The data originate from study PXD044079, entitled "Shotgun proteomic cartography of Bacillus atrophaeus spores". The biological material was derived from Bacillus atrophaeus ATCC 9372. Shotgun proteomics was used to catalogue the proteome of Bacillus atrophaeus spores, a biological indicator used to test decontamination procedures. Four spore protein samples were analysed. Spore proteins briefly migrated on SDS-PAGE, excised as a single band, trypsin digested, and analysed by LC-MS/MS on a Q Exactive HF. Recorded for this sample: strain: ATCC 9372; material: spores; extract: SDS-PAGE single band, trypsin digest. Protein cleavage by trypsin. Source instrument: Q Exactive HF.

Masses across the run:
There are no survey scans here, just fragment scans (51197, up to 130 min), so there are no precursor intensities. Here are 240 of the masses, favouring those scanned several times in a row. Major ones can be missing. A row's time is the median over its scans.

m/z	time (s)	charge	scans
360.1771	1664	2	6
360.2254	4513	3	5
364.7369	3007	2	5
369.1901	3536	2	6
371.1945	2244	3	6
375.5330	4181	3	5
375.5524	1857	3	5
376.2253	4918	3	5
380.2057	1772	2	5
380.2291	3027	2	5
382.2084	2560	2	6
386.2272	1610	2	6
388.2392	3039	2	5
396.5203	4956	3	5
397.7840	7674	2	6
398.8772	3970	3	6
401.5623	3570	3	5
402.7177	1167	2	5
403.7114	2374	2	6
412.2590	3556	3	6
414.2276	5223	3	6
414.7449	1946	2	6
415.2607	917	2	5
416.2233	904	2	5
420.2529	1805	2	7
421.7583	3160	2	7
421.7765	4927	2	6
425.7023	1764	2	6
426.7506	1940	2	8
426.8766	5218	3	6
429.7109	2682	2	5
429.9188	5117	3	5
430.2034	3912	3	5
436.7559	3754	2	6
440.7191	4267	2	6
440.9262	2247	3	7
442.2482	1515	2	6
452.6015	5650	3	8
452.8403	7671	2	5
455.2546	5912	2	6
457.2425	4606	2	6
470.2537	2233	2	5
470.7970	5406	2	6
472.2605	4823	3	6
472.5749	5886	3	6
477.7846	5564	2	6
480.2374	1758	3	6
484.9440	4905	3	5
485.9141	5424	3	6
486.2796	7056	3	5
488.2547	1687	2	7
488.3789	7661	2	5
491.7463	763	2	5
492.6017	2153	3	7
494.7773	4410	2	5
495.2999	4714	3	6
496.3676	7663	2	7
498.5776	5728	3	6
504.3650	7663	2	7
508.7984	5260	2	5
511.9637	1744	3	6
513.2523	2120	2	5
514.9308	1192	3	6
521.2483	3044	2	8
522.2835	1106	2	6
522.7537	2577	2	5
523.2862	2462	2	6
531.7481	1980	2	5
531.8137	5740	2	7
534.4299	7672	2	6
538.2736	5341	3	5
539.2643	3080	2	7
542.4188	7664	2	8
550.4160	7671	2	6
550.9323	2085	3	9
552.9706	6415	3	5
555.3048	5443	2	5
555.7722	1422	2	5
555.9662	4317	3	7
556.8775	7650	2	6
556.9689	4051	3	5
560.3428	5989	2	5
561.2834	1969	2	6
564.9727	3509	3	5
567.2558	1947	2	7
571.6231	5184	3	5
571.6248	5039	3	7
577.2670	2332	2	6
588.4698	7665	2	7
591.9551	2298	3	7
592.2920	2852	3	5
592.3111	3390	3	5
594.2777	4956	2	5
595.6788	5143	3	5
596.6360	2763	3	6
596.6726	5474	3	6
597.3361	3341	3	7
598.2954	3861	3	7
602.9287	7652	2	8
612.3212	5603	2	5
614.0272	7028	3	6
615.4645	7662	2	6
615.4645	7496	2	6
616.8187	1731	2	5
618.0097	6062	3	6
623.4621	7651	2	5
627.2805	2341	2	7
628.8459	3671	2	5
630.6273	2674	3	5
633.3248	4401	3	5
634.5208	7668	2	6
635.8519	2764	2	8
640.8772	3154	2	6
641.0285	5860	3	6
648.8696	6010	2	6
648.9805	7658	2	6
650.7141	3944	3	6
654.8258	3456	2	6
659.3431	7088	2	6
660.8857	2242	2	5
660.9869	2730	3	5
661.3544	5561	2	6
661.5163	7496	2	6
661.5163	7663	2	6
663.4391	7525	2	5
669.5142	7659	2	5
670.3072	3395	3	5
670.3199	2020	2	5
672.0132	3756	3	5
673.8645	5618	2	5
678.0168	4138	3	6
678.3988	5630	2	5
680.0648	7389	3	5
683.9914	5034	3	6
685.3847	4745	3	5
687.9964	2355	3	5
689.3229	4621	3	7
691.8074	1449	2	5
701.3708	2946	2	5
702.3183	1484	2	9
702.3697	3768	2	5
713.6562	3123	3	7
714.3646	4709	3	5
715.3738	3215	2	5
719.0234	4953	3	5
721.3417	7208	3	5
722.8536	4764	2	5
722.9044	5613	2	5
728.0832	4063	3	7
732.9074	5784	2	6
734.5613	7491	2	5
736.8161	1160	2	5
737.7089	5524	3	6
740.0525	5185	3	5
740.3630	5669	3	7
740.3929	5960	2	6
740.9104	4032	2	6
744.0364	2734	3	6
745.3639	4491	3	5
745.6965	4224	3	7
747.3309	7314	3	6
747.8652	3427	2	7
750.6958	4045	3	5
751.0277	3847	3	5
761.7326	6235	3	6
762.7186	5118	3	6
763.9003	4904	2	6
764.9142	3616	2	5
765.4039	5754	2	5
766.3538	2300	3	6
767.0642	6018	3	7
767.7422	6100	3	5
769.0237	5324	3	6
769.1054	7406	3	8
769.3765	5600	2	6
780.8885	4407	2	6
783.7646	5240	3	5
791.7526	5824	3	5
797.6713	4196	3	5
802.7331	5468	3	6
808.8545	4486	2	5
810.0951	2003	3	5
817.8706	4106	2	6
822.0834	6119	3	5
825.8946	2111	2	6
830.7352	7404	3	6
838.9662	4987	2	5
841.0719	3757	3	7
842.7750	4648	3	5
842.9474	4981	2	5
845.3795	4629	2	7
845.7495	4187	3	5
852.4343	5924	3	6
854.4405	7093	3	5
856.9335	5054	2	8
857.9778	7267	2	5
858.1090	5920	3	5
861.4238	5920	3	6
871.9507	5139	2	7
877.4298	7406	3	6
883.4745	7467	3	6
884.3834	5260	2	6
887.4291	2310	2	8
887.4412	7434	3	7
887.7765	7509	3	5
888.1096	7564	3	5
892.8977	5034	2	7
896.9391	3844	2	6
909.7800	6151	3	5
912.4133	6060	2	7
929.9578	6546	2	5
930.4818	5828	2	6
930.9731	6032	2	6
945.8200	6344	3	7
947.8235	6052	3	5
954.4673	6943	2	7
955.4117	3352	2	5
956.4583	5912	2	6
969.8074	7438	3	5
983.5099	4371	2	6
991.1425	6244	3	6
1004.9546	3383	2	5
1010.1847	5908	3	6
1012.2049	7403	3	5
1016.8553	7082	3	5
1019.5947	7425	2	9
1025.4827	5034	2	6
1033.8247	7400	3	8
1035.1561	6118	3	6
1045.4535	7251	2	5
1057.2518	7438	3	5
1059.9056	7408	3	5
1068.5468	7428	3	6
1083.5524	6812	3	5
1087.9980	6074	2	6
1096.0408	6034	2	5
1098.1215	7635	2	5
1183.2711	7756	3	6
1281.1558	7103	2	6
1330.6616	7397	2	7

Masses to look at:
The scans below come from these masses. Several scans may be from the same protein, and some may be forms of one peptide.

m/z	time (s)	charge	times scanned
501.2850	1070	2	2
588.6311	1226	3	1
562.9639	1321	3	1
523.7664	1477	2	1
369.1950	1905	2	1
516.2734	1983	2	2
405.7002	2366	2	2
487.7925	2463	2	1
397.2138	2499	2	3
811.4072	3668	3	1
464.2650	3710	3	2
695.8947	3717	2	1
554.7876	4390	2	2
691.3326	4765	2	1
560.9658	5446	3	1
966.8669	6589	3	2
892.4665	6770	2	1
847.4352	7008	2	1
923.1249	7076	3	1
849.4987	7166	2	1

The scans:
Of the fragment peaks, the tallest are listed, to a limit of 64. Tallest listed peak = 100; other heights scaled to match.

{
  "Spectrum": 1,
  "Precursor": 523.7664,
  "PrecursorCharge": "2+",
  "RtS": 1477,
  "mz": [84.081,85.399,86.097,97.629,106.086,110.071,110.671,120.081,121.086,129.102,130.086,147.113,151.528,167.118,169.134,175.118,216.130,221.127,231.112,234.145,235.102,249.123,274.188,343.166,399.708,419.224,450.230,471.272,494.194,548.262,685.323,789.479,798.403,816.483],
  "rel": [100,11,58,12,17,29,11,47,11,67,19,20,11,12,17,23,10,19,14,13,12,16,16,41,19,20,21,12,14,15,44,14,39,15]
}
Top candidate: FTLHEGQSK
Reliability: very strong, 99%
Source protein: YfkH (BATR1942_01555, A0ABM5LU20)
Fragment annotation: y1 (147.11), y2 (234.15), y4 (419.22), y5 (548.26), y7 (798.40), y7++ (399.71), y8++ (450.23), b2 (249.12), b6 (685.32), b6++ (343.17), y1-H2O (129.10), y1-NH3 (130.09), y2-H2O (216.13), b2-H2O (231.11), a2 (221.13), Imm-K-NH3 (84.08), Imm-L/I (86.10), Imm-H (110.07), Imm-F (120.08)

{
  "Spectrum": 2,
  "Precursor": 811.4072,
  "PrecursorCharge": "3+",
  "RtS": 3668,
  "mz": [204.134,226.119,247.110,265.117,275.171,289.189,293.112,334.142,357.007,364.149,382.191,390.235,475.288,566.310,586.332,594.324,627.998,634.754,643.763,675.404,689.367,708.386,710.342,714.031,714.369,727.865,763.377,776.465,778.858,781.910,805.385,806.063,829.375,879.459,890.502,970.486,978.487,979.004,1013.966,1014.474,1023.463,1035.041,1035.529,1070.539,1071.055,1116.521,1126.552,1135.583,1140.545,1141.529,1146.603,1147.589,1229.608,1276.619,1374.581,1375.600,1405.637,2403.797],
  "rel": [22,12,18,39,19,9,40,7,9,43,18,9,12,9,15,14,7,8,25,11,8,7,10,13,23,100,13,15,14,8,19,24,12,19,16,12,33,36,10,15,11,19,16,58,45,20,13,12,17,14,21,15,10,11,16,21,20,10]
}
Top candidate: YEAISANRIEEEHNTTVSIAGK
Reliability: very strong, 99%
Source protein: Diaminopimelate decarboxylase (lysA, A0ABM5LYD0)
Fragment annotation: y2 (204.13), y3 (275.17), y5 (475.29), y7 (675.40), y8 (776.47), y9 (890.50), y18++ (978.49), y19++ (1035.04), y20++ (1070.54), b2 (293.11), b3 (364.15), b10 (1147.59), b11 (1276.62), b12 (1405.64), y21-NH3++ (1126.55), b18-H2O++ (1013.97), b18-NH3++ (1014.47), a2 (265.12)

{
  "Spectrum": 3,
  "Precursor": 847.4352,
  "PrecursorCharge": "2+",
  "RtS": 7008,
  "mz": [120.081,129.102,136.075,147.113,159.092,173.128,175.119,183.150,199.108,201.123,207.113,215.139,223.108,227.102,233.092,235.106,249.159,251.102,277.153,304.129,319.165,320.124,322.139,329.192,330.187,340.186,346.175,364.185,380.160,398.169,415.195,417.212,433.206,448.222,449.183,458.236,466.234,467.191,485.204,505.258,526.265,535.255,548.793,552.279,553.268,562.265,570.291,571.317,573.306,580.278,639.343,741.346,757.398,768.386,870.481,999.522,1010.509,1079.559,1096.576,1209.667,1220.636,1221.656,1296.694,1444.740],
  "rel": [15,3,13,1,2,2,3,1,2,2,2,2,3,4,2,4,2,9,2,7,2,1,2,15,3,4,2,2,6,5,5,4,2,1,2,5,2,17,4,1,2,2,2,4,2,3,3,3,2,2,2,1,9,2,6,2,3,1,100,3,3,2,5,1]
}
Top candidate: YSFSIPEIWIEPGR
Reliability: very strong, 99%
Source protein: Diaminopimelate decarboxylase (lysA, A0ABM5LYD0)
Fragment annotation: y1 (175.12), y3 (329.19), y4 (458.24), y5 (571.32), y6 (757.40), y7 (870.48), y8 (999.52), y9 (1096.58), y9++ (548.79), y10 (1209.67), y11 (1296.69), b2 (251.10), b3 (398.17), b4 (485.20), y9-NH3 (1079.56), b2-H2O (233.09), b3-H2O (380.16), b4-H2O (467.19), b5-H2O (580.28), a2 (223.11), internal SI-CO (173.13), internal PE-CO (199.11), internal SI (201.12), internal SF-CO (207.11), internal PE (227.10), internal SF (235.11), internal SFS-H2O (304.13), internal SFS (322.14), internal IPE (340.19), internal PEIW (526.27), internal PEIWIE (768.39), Imm-F (120.08), Imm-Y (136.08), Imm-W (159.09)

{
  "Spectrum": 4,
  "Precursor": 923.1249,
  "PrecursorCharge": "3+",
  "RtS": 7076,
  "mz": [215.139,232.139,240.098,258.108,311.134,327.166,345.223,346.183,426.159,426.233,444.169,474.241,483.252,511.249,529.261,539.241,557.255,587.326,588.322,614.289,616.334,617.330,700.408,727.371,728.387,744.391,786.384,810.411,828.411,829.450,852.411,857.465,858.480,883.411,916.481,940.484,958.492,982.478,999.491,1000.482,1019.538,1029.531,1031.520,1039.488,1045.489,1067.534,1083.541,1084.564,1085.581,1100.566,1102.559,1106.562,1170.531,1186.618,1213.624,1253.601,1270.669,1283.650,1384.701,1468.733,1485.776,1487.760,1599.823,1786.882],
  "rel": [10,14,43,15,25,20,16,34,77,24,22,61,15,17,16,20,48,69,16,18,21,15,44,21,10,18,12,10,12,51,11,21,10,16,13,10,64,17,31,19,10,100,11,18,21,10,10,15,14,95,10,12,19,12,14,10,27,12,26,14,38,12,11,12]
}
Top candidate: unknown
Some peaks fit a peptide that may have been co-isolated: EQADIPTGAVGMITNGLAAEEILQNGR, 3+, precursor 923.47. Ions: y2 (232.14), b2 (258.11), y3 (346.18), b4 (444.17), y4 (474.24), b5 (557.26), y5 (587.33), y6 (700.41), y7 (829.45), b9 (883.41), y8 (958.49), b10 (982.48), y9 (1029.53), y10 (1100.57), y12 (1270.67)

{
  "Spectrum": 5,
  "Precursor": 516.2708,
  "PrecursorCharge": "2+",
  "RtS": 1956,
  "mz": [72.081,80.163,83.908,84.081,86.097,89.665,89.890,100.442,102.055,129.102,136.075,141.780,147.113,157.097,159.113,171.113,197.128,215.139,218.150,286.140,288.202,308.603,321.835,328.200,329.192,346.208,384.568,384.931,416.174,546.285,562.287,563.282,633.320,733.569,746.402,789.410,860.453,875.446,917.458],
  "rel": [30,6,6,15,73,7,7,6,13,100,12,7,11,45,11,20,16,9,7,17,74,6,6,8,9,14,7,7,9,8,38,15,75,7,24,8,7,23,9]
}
Top candidate: GVELASEQAK
Reliability: very strong, 99%
Source protein: Malonyl CoA-acyl carrier protein transacylase (BATR1942_05745, A0ABN3ZBF4)
Fragment annotation: y1 (147.11), y2 (218.15), y3 (346.21), y5 (562.29), y6 (633.32), y7 (746.40), y8 (875.45), b2 (157.10), b3 (286.14), y3-H2O (328.20), a2 (129.10), Imm-V (72.08), Imm-K-NH3 (84.08), Imm-L/I (86.10), Imm-E (102.06)

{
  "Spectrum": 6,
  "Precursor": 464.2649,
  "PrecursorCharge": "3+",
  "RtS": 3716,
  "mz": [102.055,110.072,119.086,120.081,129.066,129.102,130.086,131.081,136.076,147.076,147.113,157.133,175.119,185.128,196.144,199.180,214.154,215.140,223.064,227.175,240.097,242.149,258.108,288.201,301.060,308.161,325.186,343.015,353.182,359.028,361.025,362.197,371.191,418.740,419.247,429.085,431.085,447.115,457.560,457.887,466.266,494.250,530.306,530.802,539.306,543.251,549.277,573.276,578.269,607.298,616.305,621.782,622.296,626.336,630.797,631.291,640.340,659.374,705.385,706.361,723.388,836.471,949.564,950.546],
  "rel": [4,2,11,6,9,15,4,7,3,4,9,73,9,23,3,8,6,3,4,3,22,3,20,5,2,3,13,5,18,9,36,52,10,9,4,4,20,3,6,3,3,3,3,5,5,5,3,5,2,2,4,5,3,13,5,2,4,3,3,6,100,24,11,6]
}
Top candidate: AIEQILPSNHIR
Reliability: very strong, 99%
Source protein: Diaminopimelate decarboxylase (lysA, A0ABM5LYD0)
Fragment annotation: y1 (175.12), y2 (288.20), y4 (539.31), y5 (626.34), y6 (723.39), y6++ (362.20), y7 (836.47), y7++ (418.74), y8 (949.56), b2 (185.13), y6-H2O (705.39), y6-NH3 (706.36), y9-H2O++ (530.31), y9-NH3++ (530.80), a2 (157.13), internal IL-CO (199.18), internal QI-CO (214.15), internal IL (227.18), internal EQ-H2O (240.10), internal QI (242.15), internal EQ (258.11), internal IEQ-H2O (353.18), internal IEQ (371.19), internal PSNHI (549.28), Imm-E (102.06), Imm-H (110.07)

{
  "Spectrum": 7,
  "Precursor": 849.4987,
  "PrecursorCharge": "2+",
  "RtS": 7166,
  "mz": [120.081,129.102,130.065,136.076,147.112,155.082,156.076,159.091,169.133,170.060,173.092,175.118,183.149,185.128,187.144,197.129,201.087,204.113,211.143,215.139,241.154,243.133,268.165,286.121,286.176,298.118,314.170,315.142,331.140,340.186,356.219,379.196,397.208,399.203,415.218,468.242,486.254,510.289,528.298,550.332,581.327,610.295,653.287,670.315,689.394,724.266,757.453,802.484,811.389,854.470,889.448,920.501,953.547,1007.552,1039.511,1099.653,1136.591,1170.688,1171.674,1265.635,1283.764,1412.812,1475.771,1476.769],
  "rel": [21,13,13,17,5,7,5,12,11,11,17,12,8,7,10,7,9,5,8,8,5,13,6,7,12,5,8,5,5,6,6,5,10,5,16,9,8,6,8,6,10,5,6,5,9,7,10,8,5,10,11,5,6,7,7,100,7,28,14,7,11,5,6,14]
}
Top candidate: TALELAPSLLGC[+57.0215]LLVK
Reliability: very strong, 99%
Source protein: Putative 3-methyladenine DNA glycosylase (BATR1942_17265, A0ABM5M2I8)
Fragment annotation: y1 (147.11), y6 (689.39), y7 (802.48), y10 (1099.65), y10++ (550.33), y11 (1170.69), y12 (1283.76), y13 (1412.81), b2 (173.09), b3 (286.18), b4 (415.22), b5 (528.30), y1-H2O (129.10), b2-H2O (155.08), b3-H2O (268.17), b4-H2O (397.21), b5-H2O (510.29), b6-H2O (581.33), internal AL (185.13), internal LE-CO (215.14), internal LE (243.13), internal ALE (314.17), internal LGC[+57.0215] (331.14), internal LEL (356.22)

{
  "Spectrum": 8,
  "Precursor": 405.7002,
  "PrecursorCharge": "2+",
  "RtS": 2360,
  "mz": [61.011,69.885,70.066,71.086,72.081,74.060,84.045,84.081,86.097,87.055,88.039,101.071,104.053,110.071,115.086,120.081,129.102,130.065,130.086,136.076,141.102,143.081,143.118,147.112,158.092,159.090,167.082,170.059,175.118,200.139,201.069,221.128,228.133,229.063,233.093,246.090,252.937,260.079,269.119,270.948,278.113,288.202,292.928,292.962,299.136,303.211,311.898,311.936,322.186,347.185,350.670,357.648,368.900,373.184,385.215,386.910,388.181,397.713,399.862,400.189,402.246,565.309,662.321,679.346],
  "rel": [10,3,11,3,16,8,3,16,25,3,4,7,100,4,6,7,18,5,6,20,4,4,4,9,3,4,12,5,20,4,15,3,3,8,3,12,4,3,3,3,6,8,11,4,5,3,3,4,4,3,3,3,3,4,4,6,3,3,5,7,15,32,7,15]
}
Top candidate: no confident match

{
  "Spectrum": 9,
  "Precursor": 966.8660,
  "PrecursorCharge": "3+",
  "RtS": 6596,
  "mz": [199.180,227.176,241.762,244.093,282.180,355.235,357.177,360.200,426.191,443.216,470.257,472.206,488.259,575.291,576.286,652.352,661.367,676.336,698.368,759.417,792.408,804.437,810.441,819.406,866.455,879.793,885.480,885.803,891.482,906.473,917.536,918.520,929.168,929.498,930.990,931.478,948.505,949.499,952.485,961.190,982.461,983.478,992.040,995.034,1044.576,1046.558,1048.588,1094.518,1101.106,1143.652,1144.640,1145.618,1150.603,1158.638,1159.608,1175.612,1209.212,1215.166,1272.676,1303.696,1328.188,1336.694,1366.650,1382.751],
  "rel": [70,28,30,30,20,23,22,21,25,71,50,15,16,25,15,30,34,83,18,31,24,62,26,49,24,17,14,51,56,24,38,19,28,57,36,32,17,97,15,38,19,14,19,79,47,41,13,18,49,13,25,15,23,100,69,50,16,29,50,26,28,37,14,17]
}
Top candidate: none found

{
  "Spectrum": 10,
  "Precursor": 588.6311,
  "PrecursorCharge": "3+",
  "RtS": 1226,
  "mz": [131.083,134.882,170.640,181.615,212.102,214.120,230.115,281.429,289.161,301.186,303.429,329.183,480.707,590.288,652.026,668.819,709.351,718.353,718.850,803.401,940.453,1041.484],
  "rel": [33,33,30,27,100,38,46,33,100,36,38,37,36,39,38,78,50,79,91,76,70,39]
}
Top candidate: ASAVVGTHTHVQTADNR
Reliability: strong, 90%
Source protein: YmdB (BATR1942_06285, A0ABM5LWH5)
Fragment annotation: y2 (289.16), y7 (803.40), y8 (940.45), y12++ (668.82), y13++ (718.35), b3 (230.12), b4 (329.18), y13-H2O++ (709.35), b3-H2O (212.10), a2 (131.08), a4 (301.19), y13++ isotope (718.85)

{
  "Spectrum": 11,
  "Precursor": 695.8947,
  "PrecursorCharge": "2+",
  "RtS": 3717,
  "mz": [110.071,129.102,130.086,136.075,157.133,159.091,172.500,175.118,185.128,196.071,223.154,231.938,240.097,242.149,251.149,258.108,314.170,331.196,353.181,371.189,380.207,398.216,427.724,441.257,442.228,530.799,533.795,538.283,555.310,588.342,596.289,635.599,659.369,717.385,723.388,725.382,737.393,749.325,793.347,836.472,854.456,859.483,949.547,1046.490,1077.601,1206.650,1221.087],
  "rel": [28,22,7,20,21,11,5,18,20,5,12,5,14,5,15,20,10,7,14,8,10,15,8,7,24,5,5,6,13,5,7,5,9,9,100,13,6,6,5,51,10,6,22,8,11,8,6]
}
Same neutral mass as scan 6, in a different charge state and at about the same time. The peaks in common include scan 6's b2, y1, y6, y7 and y8.
Top candidate: AIEQILPSNHIR
Reliability: very strong, 99%
Source protein: Diaminopimelate decarboxylase (lysA, A0ABM5LYD0)
Fragment annotation: y1 (175.12), y6 (723.39), y7 (836.47), y8 (949.55), y10 (1206.65), b2 (185.13), b3 (314.17), b4 (442.23), b5 (555.31), y9-NH3++ (530.80), b5-NH3 (538.28), a2 (157.13), internal HI-CO (223.15), internal EQ-H2O (240.10), internal QI (242.15), internal HI (251.15), internal EQ (258.11), internal IEQ-H2O (353.18), internal IEQ (371.19), Imm-H (110.07)

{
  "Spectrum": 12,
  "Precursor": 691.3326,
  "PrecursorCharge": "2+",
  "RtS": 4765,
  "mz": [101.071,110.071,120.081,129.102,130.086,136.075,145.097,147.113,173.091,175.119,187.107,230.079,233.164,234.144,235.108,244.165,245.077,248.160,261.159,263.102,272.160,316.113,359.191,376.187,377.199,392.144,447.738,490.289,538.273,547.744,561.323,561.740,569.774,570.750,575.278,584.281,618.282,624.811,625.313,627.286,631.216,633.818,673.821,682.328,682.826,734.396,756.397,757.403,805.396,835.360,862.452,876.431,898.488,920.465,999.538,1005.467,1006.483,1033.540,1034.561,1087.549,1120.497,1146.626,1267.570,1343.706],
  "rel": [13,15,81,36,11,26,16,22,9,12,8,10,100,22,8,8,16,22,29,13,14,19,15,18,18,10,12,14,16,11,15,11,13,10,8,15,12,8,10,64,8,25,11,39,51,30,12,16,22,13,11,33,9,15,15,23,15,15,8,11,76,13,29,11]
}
Top candidate: IFDEADEALETK at M+1
Reliability: very strong, 99%
Source protein: Malonyl CoA-acyl carrier protein transacylase (BATR1942_05745, A0ABN3ZBF4)
Fragment annotation: y1 (147.11), y2 (248.16), y3 (377.20), y4 (490.29), y5 (561.32), y7 (805.40), y8 (876.43), y9 (1005.47), y10 (1120.50), y11 (1267.57), b2 (261.16), b3 (376.19), y1-H2O (129.10), y1-NH3 (130.09), y3-H2O (359.19), a2 (233.16), internal FD-CO (235.11), internal DE (245.08), internal FD (263.10), internal DEA (316.11), internal FDE (392.14), Imm-F (120.08)

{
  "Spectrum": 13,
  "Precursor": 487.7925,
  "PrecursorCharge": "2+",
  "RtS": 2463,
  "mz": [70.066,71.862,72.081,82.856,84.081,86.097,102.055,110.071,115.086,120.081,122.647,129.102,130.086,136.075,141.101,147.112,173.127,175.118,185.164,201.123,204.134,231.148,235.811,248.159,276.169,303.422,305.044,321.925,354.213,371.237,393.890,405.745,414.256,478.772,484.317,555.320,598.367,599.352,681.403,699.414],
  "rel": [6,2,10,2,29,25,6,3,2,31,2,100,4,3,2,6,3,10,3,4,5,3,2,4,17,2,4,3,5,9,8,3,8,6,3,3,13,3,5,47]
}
Top candidate: FKTNLPVR
Reliability: very strong, 99%
Source protein: YmdB (BATR1942_06285, A0ABM5LWH5)
Fragment annotation: y1 (175.12), y3 (371.24), y4 (484.32), y5 (598.37), y6 (699.41), y7++ (414.26), b2 (276.17), y3-NH3 (354.21), y6-H2O (681.40), y7-NH3++ (405.75), Imm-P (70.07), Imm-V (72.08), Imm-K-NH3 (84.08), Imm-L/I (86.10), Imm-F (120.08)

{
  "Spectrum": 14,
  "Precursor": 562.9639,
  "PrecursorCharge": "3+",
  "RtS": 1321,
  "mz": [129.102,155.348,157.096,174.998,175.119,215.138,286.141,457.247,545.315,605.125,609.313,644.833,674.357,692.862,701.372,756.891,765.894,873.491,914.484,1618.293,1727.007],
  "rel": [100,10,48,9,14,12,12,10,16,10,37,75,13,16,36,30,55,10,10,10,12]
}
Relative to scan 5, the neutral mass is about 655.34 Da heavier. The peaks in common include that scan's b2 and b3. Moved by the same mass: scan 5's y2 to 873.49 (y8 here).
Top candidate: GVELASEQAKENGAKR
Reliability: very strong, 99%
Source protein: Malonyl CoA-acyl carrier protein transacylase (BATR1942_05745, A0ABN3ZBF4)
Fragment annotation: y1 (175.12), y5 (545.32), y6 (674.36), y8 (873.49), y11++ (609.31), y12++ (644.83), y13++ (701.37), y14++ (765.89), b2 (157.10), b3 (286.14), b15++ (756.89), y13-NH3++ (692.86), a2 (129.10)

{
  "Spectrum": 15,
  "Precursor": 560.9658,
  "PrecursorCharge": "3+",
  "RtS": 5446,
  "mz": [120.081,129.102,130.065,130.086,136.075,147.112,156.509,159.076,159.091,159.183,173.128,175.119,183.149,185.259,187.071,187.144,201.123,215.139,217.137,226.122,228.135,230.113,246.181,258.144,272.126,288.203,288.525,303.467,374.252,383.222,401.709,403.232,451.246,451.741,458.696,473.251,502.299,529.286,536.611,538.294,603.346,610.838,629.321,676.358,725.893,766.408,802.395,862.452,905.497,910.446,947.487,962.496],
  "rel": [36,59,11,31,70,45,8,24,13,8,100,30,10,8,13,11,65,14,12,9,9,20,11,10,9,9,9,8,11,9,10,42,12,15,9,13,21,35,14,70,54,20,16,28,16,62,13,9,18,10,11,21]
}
Top candidate: SLVGDAGTTLYTVGAQK
Reliability: strong, 90%
Source protein: Diaminopimelate decarboxylase (lysA, A0ABM5LYD0)
Fragment annotation: y1 (147.11), y4 (403.23), y5 (502.30), y6 (603.35), y7 (766.41), b2 (201.12), b9 (802.40), y1-H2O (129.10), y1-NH3 (130.09), y2-NH3 (258.14), a2 (173.13), internal GT (159.08), internal DA (187.07), internal TL-CO (187.14), internal TL (215.14), internal VGA (228.14), internal AGT (230.11), internal VGD (272.13), Imm-Y (136.08)

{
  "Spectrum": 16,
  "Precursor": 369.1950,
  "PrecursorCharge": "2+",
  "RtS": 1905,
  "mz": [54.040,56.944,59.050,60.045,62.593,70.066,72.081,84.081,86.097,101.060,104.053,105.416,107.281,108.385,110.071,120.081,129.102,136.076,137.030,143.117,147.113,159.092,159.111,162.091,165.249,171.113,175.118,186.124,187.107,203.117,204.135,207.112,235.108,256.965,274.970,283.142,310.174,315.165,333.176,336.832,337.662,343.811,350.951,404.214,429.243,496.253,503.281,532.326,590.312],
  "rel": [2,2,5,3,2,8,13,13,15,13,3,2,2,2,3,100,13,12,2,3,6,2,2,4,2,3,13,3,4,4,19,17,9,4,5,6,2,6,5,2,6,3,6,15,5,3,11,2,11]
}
Top candidate: FSVAEGK
Reliability: very strong, 99%
Source protein: YmdB (BATR1942_06285, A0ABM5LWH5)
Fragment annotation: y1 (147.11), y2 (204.14), y3 (333.18), y4 (404.21), y5 (503.28), y6 (590.31), b2 (235.11), y1-H2O (129.10), y2-H2O (186.12), y2-NH3 (187.11), y3-H2O (315.17), a2 (207.11), internal VA-CO (143.12), internal VA (171.11), Imm-S (60.05), Imm-V (72.08), Imm-K-NH3 (84.08), Imm-F (120.08)

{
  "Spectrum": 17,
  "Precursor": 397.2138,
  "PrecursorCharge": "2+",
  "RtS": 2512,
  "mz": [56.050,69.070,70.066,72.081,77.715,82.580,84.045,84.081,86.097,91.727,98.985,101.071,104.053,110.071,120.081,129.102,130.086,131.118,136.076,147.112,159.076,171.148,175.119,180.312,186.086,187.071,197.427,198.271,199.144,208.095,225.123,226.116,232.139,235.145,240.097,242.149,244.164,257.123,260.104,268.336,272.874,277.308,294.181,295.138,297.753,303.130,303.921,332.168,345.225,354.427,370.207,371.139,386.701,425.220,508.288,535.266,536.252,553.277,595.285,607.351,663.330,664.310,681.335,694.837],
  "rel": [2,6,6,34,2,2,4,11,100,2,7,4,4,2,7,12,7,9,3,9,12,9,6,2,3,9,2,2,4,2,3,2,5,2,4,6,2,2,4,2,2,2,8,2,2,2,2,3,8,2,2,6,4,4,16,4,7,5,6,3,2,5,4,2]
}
Top candidate: DAVYAVR
Reliability: strong, 95%
Source protein: Malonyl CoA-acyl carrier protein transacylase (BATR1942_05745, A0ABN3ZBF4)
Fragment annotation: y1 (175.12), y3 (345.23), y4 (508.29), y5 (607.35), b2 (187.07), a2 (159.08), Imm-V (72.08), Imm-Y (136.08)

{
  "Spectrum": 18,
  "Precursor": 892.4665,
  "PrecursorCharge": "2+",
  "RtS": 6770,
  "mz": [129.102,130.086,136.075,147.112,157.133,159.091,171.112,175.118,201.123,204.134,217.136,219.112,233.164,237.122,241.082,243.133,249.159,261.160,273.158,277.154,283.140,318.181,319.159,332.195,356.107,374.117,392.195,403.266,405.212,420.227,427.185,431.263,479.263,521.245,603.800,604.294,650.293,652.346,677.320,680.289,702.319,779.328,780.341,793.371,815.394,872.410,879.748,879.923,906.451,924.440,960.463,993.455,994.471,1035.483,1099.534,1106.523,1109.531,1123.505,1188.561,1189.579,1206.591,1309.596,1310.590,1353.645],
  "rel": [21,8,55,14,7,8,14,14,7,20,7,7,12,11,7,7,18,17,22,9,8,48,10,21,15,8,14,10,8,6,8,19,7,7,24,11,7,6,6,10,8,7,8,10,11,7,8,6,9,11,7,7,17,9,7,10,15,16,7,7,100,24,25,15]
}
Top candidate: VAFLFPGQGSQFIGMGK
Reliability: very strong, 99%
Source protein: Malonyl CoA-acyl carrier protein transacylase (BATR1942_05745, A0ABN3ZBF4)
Fragment annotation: y1 (147.11), y2 (204.13), y4 (392.20), y6 (652.35), y11 (1109.53), y12 (1206.59), y12++ (603.80), y13 (1353.65), b2 (171.11), b3 (318.18), b4 (431.26), y1-H2O (129.10), y1-NH3 (130.09), y9-H2O (906.45), y10-NH3 (1035.48), a4 (403.27), internal PGQ (283.14), internal AFL (332.20), internal AFLF (479.26)

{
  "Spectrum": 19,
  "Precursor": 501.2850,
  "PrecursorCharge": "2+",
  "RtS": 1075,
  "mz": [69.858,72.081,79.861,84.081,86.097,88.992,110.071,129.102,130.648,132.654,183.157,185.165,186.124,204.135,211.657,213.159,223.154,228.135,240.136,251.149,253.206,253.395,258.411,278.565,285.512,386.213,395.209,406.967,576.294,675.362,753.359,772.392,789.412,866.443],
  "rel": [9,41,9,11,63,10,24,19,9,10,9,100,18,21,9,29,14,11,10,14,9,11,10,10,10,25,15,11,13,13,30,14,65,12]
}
Top candidate: VINVEKDGK
Reliability: very strong, 99%
Source protein: S1 motif domain-containing protein (BATR1942_18925, A0ABM5M3U1)
Fragment annotation: y2 (204.14), y5 (576.29), y6 (675.36), y7 (789.41), y7++ (395.21), b2 (213.16), y1-H2O (129.10), y2-H2O (186.12), y7-NH3 (772.39), a2 (185.17), internal IN (228.14), Imm-V (72.08), Imm-K-NH3 (84.08), Imm-L/I (86.10)

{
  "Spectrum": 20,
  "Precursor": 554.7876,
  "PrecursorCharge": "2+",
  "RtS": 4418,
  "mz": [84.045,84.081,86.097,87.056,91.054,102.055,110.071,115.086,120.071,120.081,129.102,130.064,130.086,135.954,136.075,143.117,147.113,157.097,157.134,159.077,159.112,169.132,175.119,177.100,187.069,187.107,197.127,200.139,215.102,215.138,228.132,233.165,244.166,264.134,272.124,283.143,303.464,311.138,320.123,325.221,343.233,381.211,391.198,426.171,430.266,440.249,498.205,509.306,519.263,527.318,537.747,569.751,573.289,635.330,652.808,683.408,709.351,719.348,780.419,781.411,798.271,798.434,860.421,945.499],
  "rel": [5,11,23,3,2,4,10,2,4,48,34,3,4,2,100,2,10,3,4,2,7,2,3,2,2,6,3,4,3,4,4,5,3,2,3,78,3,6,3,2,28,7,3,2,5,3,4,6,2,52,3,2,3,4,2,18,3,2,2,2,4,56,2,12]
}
Top candidate: not identified

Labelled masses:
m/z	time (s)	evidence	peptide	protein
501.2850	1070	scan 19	VINVEKDGK	S1 motif domain-containing protein (A0ABM5M3U1)
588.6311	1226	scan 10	ASAVVGTHTHVQTADNR	YmdB (A0ABM5LWH5)
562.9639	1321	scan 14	GVELASEQAKENGAKR	Malonyl CoA-acyl carrier protein transacylase (A0ABN3ZBF4)
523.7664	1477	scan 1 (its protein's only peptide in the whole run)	FTLHEGQSK	YfkH (A0ABM5LU20) (rests on one peptide)
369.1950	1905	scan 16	FSVAEGK	YmdB (A0ABM5LWH5)
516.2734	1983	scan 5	GVELASEQAK	Malonyl CoA-acyl carrier protein transacylase (A0ABN3ZBF4)
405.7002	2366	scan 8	unknown	-
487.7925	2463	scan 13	FKTNLPVR	YmdB (A0ABM5LWH5)
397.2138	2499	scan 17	DAVYAVR	Malonyl CoA-acyl carrier protein transacylase (A0ABN3ZBF4)
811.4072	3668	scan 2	YEAISANRIEEEHNTTVSIAGK	lysA
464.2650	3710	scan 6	AIEQILPSNHIR	lysA
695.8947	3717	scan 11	AIEQILPSNHIR	lysA
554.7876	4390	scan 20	unknown	-
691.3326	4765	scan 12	IFDEADEALETK at M+1	Malonyl CoA-acyl carrier protein transacylase (A0ABN3ZBF4)
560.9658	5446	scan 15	SLVGDAGTTLYTVGAQK	lysA
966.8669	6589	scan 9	unknown	-
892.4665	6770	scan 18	VAFLFPGQGSQFIGMGK	Malonyl CoA-acyl carrier protein transacylase (A0ABN3ZBF4)
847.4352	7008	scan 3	YSFSIPEIWIEPGR	lysA
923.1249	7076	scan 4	unknown	-
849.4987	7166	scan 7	TALELAPSLLGC[+57.0215]LLVK	Putative 3-methyladenine DNA glycosylase (A0ABM5M2I8)

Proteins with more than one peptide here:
- Scans 2, 3, 6, 11 and 15: 4 peptides of Diaminopimelate decarboxylase (lysA, A0ABM5LYD0). These scans cover residues 189-200, 280-310 and 338-359 of its 439 residues.
- Scans 5, 12, 14, 17 and 18: 5 peptides of Malonyl CoA-acyl carrier protein transacylase (BATR1942_05745, A0ABN3ZBF4). These scans cover residues 4-20, 32-43, 108-114 and 175-190 of its 318 residues.
- Scans 10, 13 and 16: 3 peptides of YmdB (BATR1942_06285, A0ABM5LWH5). These scans cover residues 168-184 and 217-231 of its 264 residues.